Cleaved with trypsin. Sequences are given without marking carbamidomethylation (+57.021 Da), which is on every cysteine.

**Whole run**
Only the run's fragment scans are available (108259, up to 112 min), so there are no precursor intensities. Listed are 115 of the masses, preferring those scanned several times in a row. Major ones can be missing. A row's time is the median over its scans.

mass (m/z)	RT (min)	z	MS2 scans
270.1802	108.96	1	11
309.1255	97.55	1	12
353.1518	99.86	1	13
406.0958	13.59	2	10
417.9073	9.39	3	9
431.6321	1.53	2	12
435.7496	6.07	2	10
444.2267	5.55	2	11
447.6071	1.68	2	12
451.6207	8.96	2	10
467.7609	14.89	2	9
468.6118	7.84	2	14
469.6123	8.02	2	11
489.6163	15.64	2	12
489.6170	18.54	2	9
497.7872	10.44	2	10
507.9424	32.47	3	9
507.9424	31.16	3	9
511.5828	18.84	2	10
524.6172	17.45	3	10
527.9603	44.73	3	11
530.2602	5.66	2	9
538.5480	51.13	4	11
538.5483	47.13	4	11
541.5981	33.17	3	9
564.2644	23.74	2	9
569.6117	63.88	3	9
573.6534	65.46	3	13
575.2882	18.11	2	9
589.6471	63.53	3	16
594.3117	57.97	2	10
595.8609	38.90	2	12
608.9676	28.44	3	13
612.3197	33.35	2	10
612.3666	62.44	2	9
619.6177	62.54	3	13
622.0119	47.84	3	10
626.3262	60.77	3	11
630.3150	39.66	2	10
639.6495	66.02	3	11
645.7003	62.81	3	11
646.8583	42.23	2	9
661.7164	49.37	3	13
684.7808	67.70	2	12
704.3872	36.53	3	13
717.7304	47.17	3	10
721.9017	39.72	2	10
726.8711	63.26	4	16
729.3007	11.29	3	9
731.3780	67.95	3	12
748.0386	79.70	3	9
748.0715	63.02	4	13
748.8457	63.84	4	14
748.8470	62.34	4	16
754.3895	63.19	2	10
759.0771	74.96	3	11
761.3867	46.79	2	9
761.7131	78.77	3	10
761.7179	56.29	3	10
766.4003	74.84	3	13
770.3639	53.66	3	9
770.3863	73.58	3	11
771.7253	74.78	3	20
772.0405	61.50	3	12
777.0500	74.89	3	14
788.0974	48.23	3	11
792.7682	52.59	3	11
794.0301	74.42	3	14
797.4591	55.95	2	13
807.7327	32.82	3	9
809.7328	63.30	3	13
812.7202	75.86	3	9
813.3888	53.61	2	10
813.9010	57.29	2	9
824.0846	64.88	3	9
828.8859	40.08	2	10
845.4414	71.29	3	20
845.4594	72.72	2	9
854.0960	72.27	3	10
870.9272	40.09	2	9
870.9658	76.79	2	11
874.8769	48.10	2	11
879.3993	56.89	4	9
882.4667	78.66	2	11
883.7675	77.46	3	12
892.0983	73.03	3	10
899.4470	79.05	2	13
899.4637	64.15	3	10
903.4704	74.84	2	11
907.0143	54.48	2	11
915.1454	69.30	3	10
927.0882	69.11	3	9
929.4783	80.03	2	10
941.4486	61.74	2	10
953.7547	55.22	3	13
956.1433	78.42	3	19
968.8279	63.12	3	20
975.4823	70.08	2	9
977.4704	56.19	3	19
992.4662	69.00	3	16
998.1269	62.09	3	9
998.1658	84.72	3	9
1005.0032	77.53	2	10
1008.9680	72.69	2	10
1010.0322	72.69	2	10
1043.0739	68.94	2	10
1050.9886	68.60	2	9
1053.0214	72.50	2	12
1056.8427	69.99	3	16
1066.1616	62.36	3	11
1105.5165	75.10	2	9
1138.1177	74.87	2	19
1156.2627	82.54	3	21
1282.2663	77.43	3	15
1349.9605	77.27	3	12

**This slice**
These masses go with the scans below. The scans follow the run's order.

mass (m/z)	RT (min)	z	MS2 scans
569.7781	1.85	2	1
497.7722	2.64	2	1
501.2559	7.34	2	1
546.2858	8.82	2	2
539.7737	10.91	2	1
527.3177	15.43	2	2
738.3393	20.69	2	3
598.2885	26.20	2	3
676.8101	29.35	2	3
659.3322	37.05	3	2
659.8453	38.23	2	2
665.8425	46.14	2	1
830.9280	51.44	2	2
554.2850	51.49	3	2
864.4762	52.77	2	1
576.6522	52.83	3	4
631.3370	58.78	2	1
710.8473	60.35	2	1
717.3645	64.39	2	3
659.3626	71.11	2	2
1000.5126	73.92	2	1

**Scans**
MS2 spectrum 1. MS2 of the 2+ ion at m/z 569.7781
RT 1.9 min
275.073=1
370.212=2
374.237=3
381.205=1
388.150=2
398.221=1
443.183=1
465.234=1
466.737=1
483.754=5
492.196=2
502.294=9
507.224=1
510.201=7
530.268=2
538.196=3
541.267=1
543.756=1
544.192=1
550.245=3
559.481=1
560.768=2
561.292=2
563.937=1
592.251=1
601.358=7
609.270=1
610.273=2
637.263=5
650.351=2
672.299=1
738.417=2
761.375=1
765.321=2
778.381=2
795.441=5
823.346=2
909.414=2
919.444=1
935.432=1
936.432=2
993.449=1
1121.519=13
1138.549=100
Peak identities:
y4: 374.237
y6: 502.294
y7: 601.358
y8: 738.417
y9: 795.441
y9²⁺: 398.221
y11²⁺: 483.754
y12²⁺: 541.267
b6: 538.196
b7: 637.263
b9: 765.321
b11: 935.432
a6: 510.201
a7: 609.270
precursor-H2O²⁺: 560.768
precursor: 1138.549
Leading candidate: GDGNGHVGAGLGK 99%

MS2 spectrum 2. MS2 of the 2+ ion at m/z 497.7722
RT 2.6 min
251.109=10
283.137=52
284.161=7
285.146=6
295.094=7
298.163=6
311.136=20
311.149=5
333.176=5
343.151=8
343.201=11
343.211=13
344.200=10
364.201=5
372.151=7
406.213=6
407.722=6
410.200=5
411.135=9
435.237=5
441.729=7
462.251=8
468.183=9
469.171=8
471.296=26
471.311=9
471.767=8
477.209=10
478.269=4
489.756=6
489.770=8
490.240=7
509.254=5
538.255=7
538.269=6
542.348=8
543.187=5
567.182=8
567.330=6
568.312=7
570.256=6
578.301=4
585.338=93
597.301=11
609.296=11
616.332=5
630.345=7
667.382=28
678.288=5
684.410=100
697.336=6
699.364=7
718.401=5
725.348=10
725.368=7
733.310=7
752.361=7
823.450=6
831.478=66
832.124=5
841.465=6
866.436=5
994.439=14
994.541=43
Peak identities:
y3: 343.211
y4: 471.311
y5: 585.338
y6: 684.410
y7: 831.478
b2: 311.136
b3: 410.200
y5-NH3: 568.312
y6-NH3: 667.382
y7-NH3²⁺: 407.722
a2: 283.137
precursor: 994.541
Leading candidate: YFVNKPAR 99%

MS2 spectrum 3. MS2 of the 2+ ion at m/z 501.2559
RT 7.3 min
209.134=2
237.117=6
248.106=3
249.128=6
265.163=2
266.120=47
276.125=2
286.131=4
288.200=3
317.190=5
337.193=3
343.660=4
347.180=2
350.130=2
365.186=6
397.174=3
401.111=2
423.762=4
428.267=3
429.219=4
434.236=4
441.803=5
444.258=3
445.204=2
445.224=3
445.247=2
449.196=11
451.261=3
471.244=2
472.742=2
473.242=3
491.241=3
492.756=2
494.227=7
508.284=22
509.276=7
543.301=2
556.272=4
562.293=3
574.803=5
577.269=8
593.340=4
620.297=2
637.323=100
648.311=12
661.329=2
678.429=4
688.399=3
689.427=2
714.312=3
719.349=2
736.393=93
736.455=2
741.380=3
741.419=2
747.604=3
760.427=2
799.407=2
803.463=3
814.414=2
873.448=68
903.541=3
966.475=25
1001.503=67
Peak identities:
y2: 288.200
y3: 451.261
y4: 508.284
y5: 637.323
y6: 736.393
y7: 873.448
y8²⁺: 472.742
b3: 266.120
b4: 365.186
b5: 494.227
b6²⁺: 276.125
b7: 714.312
y3-NH3: 434.236
y5-NH3: 620.297
b4-H2O: 347.180
a4: 337.193
precursor: 1001.503
internal-EGY: 350.130
internal-VEGY: 449.196
Leading candidate: GAHVEGYIR 99%

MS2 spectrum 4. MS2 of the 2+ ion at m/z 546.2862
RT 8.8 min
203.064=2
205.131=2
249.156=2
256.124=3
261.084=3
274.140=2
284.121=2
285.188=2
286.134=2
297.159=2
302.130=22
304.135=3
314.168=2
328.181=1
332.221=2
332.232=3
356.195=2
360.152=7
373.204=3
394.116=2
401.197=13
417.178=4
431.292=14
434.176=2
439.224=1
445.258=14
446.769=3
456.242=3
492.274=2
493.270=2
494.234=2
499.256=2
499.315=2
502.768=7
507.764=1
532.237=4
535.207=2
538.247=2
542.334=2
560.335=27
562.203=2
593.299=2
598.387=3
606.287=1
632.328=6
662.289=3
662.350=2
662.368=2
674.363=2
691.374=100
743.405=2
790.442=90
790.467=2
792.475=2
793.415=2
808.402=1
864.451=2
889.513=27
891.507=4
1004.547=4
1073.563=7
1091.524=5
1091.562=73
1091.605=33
Peak identities:
y3: 332.232
y4: 431.292
y5: 560.335
y6: 691.374
y7: 790.442
y8: 889.513
y8²⁺: 445.258
y9: 1004.547
y9²⁺: 502.768
b2: 203.064
b3: 302.130
b4: 401.197
b5: 532.237
y5-H2O: 542.334
b3-H2O: 284.121
a3: 274.140
a4: 373.204
precursor: 1091.562
internal-VGK: 285.188
internal-DVV: 314.168
internal-MEVG: 417.178
Leading candidate: SDVVMEVGKK 99%

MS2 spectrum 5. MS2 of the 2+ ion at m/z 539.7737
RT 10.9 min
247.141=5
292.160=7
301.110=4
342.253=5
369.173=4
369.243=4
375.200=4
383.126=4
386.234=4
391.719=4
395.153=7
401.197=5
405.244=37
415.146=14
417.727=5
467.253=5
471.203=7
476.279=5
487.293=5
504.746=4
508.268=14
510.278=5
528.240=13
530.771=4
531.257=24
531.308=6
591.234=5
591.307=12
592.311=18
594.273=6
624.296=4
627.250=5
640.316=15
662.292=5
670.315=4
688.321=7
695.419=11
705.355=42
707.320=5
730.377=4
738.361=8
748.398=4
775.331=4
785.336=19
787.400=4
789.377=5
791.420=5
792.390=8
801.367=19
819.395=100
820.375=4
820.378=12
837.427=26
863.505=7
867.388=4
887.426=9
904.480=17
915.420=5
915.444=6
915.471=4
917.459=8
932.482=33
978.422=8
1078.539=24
Peak identities:
y7: 787.400
b2: 292.160
b3: 405.244
b4: 476.279
b5: 591.307
b6: 705.355
b7: 819.395
b8: 932.482
b6-NH3: 688.321
b7-H2O: 801.367
b7-H2O²⁺: 401.197
b8-NH3: 915.444
a8: 904.480
precursor-H2O²⁺: 530.771
precursor-NH3²⁺: 531.257
precursor: 1078.539
internal-ADN: 301.110
Leading candidate: KYIADNNIQ 99%

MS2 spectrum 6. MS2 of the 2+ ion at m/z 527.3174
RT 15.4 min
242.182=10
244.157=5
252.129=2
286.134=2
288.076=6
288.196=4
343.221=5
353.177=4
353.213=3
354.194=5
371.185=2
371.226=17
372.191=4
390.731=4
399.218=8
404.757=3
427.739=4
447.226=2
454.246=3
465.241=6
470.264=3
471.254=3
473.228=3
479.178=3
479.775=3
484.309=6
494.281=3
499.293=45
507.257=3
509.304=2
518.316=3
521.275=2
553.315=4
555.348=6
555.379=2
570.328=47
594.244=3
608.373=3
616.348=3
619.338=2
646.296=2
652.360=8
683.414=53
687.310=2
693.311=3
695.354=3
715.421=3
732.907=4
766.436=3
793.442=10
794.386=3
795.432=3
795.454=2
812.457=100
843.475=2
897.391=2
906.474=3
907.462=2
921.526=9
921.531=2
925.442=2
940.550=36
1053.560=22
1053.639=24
Peak identities:
y2: 288.196
y4: 499.293
y5: 570.328
y6: 683.414
y7: 812.457
y8: 940.550
b2: 242.182
b3: 371.226
b4: 484.309
b5: 555.348
b7: 766.436
y5-NH3: 553.315
y7-NH3: 795.432
b3-H2O: 353.213
b3-NH3: 354.194
precursor-H2O²⁺: 518.316
precursor: 1053.639
Leading candidate: LKELAPNIR 99%

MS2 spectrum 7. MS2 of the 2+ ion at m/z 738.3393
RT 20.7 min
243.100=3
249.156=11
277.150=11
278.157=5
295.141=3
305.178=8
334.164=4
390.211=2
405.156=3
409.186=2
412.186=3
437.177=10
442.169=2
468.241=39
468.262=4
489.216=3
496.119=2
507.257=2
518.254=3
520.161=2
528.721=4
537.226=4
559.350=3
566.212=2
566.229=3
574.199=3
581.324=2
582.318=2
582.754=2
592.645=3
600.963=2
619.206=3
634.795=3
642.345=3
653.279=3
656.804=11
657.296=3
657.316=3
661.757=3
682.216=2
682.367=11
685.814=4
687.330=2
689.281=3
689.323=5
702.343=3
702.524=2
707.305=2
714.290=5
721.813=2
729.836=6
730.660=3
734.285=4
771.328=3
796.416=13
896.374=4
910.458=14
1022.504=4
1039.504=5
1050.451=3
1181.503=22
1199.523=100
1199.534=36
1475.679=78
Peak identities:
y3: 305.178
y4: 468.241
y5: 581.324
y6: 682.367
y7: 796.416
y8: 910.458
y9: 1039.504
y10: 1199.534
y11²⁺: 656.804
b2: 277.150
b3: 437.177
b4: 566.229
y10-H2O: 1181.503
a2: 249.156
a3: 409.186
precursor-NH3²⁺: 729.836
precursor: 1475.679
Leading candidate: YICENNTIYGTK 99%

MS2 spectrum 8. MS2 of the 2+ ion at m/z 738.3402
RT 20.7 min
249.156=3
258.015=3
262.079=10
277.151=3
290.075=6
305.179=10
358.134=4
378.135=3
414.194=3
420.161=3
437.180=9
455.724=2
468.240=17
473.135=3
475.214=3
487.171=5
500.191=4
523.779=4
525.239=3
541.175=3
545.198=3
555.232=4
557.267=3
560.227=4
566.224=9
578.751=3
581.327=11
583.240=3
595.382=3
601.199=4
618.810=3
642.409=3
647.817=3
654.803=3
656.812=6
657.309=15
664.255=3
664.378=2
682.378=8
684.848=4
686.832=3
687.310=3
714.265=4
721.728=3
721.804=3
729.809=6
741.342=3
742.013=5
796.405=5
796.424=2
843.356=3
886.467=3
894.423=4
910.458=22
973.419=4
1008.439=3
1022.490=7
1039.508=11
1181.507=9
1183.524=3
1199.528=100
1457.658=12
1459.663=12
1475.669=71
Same precursor as scan 7 and at about the same time. The peaks in common include scan 7's y4, y5, y6, y7, y8, y9, y10 and y11²⁺.
Peak identities:
y3: 305.179
y4: 468.240
y5: 581.327
y6: 682.378
y7: 796.424
y8: 910.458
y8²⁺: 455.724
y9: 1039.508
y10: 1199.528
y11²⁺: 656.812
b2: 277.151
b3: 437.180
b4: 566.224
b8: 1008.439
y6-H2O: 664.378
y9-NH3: 1022.490
y10-H2O: 1181.507
y11-H2O²⁺: 647.817
a2: 249.156
precursor: 1475.669
internal-ENN: 358.134
Leading candidate: YICENNTIYGTK 99%

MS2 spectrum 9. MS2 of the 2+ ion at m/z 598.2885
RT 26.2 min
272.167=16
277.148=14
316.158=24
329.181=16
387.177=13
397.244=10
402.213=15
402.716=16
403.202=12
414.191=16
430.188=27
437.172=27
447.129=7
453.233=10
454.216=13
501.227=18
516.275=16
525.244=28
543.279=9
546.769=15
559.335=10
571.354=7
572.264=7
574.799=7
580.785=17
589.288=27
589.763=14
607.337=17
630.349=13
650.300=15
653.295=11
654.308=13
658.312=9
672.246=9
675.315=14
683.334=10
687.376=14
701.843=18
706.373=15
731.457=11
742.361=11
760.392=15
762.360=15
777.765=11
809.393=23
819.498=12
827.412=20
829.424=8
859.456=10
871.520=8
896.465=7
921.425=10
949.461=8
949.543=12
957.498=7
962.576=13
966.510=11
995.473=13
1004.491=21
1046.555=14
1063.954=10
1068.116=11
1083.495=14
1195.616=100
Peak identities:
y3: 454.216
y4: 525.244
y6: 653.295
y8: 809.393
y10: 995.473
b6: 543.279
b9: 742.361
precursor-H2O²⁺: 589.288
Leading candidate: ISDAGVGAAFCK 65%

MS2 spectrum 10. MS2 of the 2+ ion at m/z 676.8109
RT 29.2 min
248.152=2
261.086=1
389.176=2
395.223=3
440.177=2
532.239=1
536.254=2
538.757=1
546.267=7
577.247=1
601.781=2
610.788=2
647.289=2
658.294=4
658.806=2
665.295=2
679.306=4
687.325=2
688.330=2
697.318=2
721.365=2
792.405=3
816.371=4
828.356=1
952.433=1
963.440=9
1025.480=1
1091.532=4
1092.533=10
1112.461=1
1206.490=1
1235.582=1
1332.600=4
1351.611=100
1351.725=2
Peak identities:
y3: 395.223
y5: 687.325
y6: 816.371
y7: 963.440
y8: 1091.532
y8²⁺: 546.267
y9²⁺: 610.788
b2: 261.086
b3: 389.176
b4: 536.254
b5: 665.295
b6: 828.356
y9-H2O²⁺: 601.781
b5-H2O: 647.289
precursor: 1351.611
internal-FEY: 440.177
y5 13C: 688.330
y8 13C: 1092.533
Leading candidate: MEKFEYEFTK at M+1 99%

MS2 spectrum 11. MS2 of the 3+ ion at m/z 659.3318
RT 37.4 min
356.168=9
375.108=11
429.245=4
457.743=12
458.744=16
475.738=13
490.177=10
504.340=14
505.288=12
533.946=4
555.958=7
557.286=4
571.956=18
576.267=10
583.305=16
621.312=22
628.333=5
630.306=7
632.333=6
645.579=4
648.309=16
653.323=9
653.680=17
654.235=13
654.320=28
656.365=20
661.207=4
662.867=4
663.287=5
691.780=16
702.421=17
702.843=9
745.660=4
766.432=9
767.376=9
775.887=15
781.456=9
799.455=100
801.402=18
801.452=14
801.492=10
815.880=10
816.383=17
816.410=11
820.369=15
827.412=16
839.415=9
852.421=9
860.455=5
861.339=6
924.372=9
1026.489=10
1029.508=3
Peak identities:
y6: 702.421
y7: 799.455
y8²⁺: 457.743
y9: 1029.508
b5: 557.286
b6: 656.365
b8: 860.455
y7-H2O: 781.456
precursor-H2O³⁺: 653.323
internal-GSDD: 375.108
Leading candidate: DIAKEVFGSDDPAEVQKK 90%

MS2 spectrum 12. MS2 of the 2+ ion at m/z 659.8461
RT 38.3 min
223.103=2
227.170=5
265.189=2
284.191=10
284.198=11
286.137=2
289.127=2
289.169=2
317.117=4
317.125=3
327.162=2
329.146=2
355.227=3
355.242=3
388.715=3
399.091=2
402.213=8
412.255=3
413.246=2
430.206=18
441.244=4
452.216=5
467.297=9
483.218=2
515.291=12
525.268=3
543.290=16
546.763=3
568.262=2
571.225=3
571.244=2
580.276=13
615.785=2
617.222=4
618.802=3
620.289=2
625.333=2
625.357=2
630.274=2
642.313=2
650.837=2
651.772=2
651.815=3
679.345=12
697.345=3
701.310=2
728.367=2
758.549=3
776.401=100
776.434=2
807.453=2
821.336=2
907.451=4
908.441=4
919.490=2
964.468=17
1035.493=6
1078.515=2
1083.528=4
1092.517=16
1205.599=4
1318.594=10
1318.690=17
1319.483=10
Peak identities:
y4: 452.216
y6: 580.276
y7: 679.345
y8: 776.401
y9: 907.451
y10: 964.468
y11: 1035.493
y12: 1092.517
y12²⁺: 546.763
y13: 1205.599
b2: 227.170
b3: 284.198
b4: 355.227
b5: 412.255
b6: 543.290
precursor-H2O²⁺: 650.837
precursor: 1318.690
internal-GAGM: 317.125
Leading candidate: IIGAGMPVGAYGGR 99%

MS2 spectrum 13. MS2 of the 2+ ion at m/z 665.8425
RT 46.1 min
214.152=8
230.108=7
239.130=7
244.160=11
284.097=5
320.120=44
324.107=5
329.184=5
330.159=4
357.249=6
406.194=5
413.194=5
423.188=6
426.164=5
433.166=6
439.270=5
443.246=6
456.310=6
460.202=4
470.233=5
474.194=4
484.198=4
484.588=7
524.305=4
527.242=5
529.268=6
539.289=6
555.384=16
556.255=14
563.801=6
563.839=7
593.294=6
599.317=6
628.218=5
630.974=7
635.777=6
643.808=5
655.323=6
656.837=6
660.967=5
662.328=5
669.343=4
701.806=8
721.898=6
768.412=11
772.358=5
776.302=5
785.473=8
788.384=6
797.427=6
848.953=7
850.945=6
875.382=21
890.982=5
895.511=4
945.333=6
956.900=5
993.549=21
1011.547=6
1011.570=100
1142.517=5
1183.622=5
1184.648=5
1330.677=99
Peak identities:
y3: 357.249
y4: 456.310
y5: 555.384
y7: 785.473
y9: 1011.570
y10²⁺: 563.801
y11: 1183.622
b3: 320.120
b7: 776.302
b8: 875.382
y9-H2O: 993.549
precursor-H2O²⁺: 656.837
precursor: 1330.677
internal-PETEV: 556.255
internal-PETEVV: 655.323
Leading candidate: FGDPETEVVLPK 99%

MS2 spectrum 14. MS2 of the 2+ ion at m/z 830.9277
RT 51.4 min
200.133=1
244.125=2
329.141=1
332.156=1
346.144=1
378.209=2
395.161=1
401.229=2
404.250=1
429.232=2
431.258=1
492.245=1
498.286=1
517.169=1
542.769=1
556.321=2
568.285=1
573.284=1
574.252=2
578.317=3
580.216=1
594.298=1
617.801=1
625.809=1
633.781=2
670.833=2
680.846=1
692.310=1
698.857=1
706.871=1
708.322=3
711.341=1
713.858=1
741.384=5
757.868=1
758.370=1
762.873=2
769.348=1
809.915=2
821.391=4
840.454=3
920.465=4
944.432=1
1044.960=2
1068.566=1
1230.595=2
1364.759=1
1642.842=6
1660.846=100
Peak identities:
y4: 431.258
y5: 578.317
y6: 741.384
y7: 840.454
y9: 1068.566
y12²⁺: 706.871
b4: 492.245
b6: 708.322
b7: 821.391
b8: 920.465
b10: 1230.595
b13²⁺: 757.868
precursor: 1660.846
b13²⁺ 13C: 758.370
Leading candidate: FTDKTDLVYFGNLK 99%

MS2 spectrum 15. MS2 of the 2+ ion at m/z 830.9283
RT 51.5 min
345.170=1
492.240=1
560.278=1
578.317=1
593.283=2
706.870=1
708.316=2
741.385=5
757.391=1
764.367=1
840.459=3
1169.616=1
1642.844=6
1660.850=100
The same precursor as scan 14 and at about the same time. The peaks in common include scan 14's b4, b6, y5, y6, y7 and y12²⁺.
Peak identities:
y5: 578.317
y6: 741.385
y7: 840.459
y10: 1169.616
y12²⁺: 706.870
y13²⁺: 757.391
b4: 492.240
b5: 593.283
b6: 708.316
precursor: 1660.850
Leading candidate: FTDKTDLVYFGNLK 90%

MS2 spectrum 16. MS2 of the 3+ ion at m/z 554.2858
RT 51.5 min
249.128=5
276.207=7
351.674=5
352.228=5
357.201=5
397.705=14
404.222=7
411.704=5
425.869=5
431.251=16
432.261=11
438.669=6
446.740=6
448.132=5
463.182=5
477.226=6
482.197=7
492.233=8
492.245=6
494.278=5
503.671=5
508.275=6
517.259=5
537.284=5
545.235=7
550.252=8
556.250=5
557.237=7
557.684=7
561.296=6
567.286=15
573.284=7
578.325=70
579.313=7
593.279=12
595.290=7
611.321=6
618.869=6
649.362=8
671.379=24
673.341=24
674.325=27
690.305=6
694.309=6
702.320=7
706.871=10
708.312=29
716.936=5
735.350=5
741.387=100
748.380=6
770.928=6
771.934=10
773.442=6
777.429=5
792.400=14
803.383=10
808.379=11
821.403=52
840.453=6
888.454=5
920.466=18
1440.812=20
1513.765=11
Same neutral mass as scan 14, at another charge and at about the same time. Recurring here: that scan's b6, b7, b8, y4, y5, y6, y7 and y12²⁺.
Peak identities:
y4: 431.251
y5: 578.325
y6: 741.387
y7: 840.453
y11²⁺: 649.362
y12²⁺: 706.871
y13: 1513.765
b2: 249.128
b4: 492.245
b5: 593.279
b6: 708.312
b7: 821.403
b8: 920.466
y5-NH3: 561.296
y13-H2O²⁺: 748.380
b6-H2O: 690.305
b7-H2O: 803.383
internal-YFGN: 482.197
Leading candidate: FTDKTDLVYFGNLK 99%

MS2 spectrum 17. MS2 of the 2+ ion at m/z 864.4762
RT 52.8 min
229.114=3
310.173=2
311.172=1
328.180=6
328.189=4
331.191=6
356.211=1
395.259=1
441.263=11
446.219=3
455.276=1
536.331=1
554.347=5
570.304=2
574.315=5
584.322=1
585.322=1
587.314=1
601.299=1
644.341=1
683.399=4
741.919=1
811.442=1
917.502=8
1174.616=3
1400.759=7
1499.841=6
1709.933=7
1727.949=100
Peak identities:
y3: 331.191
y4: 446.219
y5: 574.315
y8: 917.502
y10: 1174.616
y11²⁺: 644.341
y12: 1400.759
y13: 1499.841
b2: 229.114
b3: 328.189
b4: 441.263
b5: 554.347
b6: 683.399
b7: 811.442
y13-NH3²⁺: 741.919
b3-H2O: 310.173
b5-H2O: 536.331
internal-LLE: 356.211
internal-PFVKD: 587.314
Leading candidate: EVVLLEQPFVKDPSK 99%

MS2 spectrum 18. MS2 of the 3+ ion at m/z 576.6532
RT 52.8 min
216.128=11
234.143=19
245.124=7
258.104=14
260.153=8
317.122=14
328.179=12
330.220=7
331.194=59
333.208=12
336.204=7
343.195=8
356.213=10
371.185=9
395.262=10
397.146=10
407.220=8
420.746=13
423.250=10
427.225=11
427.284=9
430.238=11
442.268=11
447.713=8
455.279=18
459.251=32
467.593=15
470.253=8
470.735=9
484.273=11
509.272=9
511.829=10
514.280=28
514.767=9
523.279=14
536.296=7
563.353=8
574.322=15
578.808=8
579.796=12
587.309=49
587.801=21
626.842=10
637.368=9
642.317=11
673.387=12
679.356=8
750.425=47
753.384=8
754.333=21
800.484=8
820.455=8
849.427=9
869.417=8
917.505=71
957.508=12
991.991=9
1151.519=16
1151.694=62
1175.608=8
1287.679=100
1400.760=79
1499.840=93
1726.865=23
Same neutral mass as scan 17, in a different charge state and at about the same time. The peaks in common include scan 17's b3, y3, y5, y8, y12 and y13.
Peak identities:
y2: 234.143
y3: 331.194
y5: 574.322
y6: 673.387
y7: 820.455
y8: 917.505
y8²⁺: 459.251
y9²⁺: 523.279
y10²⁺: 587.801
y11: 1287.679
y12: 1400.760
y12³⁺: 467.593
y13: 1499.840
y13²⁺: 750.425
b3: 328.179
y9-H2O²⁺: 514.280
y9-NH3²⁺: 514.767
y10-H2O²⁺: 578.808
b4-H2O: 423.250
internal-VKD: 343.195
internal-LLE: 356.213
internal-LLEQ: 484.273
Leading candidate: EVVLLEQPFVKDPSK 99%

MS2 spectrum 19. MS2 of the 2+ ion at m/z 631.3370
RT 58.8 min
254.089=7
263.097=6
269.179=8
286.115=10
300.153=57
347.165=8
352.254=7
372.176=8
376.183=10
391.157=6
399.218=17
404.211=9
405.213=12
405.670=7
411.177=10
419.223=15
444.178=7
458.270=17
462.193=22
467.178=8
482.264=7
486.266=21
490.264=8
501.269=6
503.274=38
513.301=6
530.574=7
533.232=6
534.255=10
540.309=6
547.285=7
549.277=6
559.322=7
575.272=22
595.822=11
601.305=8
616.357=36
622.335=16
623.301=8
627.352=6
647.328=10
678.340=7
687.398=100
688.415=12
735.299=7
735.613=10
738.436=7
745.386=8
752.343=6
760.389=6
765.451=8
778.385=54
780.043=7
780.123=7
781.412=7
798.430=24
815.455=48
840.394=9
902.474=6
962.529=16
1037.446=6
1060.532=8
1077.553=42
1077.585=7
Peak identities:
y4: 404.211
y5: 503.274
y6: 616.357
y7: 687.398
y8: 815.455
y9: 962.529
y10: 1077.553
y11²⁺: 595.822
b3: 300.153
b5: 575.272
y8-NH3: 798.430
y10-NH3: 1060.532
a5: 547.285
precursor-H2O²⁺: 622.335
internal-LDF: 376.183
internal-DFQ: 391.157
internal-DFQA: 462.193
Leading candidate: ALDFQALVAGEK 99%

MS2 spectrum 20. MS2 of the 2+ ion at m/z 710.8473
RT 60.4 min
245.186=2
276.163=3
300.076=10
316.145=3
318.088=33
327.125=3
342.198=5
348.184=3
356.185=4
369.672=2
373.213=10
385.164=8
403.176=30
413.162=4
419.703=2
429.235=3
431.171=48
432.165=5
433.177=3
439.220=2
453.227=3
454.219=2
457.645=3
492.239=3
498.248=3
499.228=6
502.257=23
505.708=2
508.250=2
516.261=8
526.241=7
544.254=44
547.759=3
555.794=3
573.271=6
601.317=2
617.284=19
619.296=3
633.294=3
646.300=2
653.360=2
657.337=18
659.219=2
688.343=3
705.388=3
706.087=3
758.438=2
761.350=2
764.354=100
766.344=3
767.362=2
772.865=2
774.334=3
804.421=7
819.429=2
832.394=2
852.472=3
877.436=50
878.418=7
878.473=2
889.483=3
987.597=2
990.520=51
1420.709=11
Peak identities:
y2: 276.163
y3: 373.213
y4: 502.257
y5: 617.284
y6: 764.354
y7: 877.436
y7²⁺: 439.220
y8: 990.520
b3: 318.088
b4: 431.171
b5: 544.254
b6: 657.337
b7: 804.421
y3-NH3: 356.185
b3-H2O: 300.076
b4-H2O: 413.162
b5-H2O: 526.241
a4: 403.176
a5: 516.261
internal-SDI: 316.145
internal-DIL: 342.198
Leading candidate: DSDILIFDEPTR 99%

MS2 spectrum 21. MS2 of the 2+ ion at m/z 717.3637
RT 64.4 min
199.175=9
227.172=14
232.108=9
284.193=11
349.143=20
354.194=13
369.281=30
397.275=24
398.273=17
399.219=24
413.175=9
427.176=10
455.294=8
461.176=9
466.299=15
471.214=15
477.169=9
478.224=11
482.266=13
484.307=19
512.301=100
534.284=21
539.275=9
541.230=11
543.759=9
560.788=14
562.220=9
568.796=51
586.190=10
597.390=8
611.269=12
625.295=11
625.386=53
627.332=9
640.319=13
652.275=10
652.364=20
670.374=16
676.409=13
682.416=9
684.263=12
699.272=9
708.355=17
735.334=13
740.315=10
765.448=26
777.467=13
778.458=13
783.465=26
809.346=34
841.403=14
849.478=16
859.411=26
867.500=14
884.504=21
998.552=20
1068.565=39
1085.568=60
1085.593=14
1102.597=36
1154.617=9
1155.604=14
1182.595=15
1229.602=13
Peak identities:
y8: 809.346
b2: 227.172
b3: 284.193
b4: 397.275
b5: 512.301
b6: 625.386
b7: 682.416
b8: 783.465
b9: 884.504
b10: 998.552
b11: 1085.593
b8-H2O: 765.448
b11-NH3: 1068.565
a4: 369.281
a5: 484.307
a6: 597.390
precursor-H2O²⁺: 708.355
internal-IGID: 399.219
internal-NSCV: 461.176
Leading candidate: IIGIDLGTTNSCVA 99%

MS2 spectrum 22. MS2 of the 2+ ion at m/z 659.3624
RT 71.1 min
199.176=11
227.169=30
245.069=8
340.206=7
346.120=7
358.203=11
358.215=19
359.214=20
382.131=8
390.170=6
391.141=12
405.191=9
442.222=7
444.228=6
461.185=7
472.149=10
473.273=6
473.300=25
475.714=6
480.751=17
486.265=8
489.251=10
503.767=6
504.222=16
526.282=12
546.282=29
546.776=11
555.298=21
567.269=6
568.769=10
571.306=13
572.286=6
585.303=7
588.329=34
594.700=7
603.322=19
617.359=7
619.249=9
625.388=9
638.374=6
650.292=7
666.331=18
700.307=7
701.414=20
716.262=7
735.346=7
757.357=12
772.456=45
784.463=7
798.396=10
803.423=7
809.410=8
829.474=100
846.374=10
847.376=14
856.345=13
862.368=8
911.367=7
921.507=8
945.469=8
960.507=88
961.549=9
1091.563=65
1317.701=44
Peak identities:
y4: 473.300
y5: 588.329
y6: 701.414
y7: 772.456
y8: 829.474
y9: 960.507
y9²⁺: 480.751
y10: 1091.563
b3: 358.215
b4: 489.251
b5: 546.282
y5-NH3: 571.306
b3-H2O: 340.206
a2: 199.176
internal-MMGA: 391.141
Leading candidate: IIMMGALDNLVK 99%

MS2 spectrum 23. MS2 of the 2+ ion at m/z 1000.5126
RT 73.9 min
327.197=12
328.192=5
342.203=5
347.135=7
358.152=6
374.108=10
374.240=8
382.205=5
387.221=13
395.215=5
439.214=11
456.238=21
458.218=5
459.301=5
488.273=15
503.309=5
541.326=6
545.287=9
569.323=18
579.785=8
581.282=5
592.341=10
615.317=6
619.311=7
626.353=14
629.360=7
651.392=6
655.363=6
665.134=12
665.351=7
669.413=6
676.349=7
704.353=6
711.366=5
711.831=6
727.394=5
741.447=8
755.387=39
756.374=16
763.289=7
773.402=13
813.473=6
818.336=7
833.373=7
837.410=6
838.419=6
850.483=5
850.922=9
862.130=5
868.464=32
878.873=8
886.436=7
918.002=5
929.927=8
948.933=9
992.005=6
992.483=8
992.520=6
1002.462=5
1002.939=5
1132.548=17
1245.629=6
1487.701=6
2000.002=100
Peak identities:
y10: 1132.548
y11: 1245.629
y15²⁺: 837.410
b3: 327.197
b4: 456.238
b5: 569.323
b6: 626.353
b7: 755.387
b8: 868.464
b4-NH3: 439.214
b8-H2O: 850.483
a5: 541.326
a7: 727.394
precursor-NH3²⁺: 992.005
precursor: 2000.002
Leading candidate: NLVEIGEIGTTTSEYVFK 85%

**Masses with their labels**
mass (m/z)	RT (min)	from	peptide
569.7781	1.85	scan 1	GDGNGHVGAGLGK
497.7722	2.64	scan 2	YFVNKPAR
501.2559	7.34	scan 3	GAHVEGYIR
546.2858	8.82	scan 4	SDVVMEVGKK
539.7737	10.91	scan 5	KYIADNNIQ
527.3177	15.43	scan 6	LKELAPNIR
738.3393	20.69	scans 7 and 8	YICENNTIYGTK
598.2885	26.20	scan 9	ISDAGVGAAFCK (uncertain)
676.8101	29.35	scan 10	MEKFEYEFTK at M+1
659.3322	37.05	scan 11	DIAKEVFGSDDPAEVQKK
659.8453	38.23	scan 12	IIGAGMPVGAYGGR
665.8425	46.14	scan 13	FGDPETEVVLPK
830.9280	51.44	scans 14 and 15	FTDKTDLVYFGNLK
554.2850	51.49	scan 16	FTDKTDLVYFGNLK
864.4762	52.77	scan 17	EVVLLEQPFVKDPSK
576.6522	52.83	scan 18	EVVLLEQPFVKDPSK
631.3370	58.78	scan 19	ALDFQALVAGEK
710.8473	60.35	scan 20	DSDILIFDEPTR
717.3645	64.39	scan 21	IIGIDLGTTNSCVA
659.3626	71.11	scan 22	IIMMGALDNLVK
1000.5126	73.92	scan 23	NLVEIGEIGTTTSEYVFK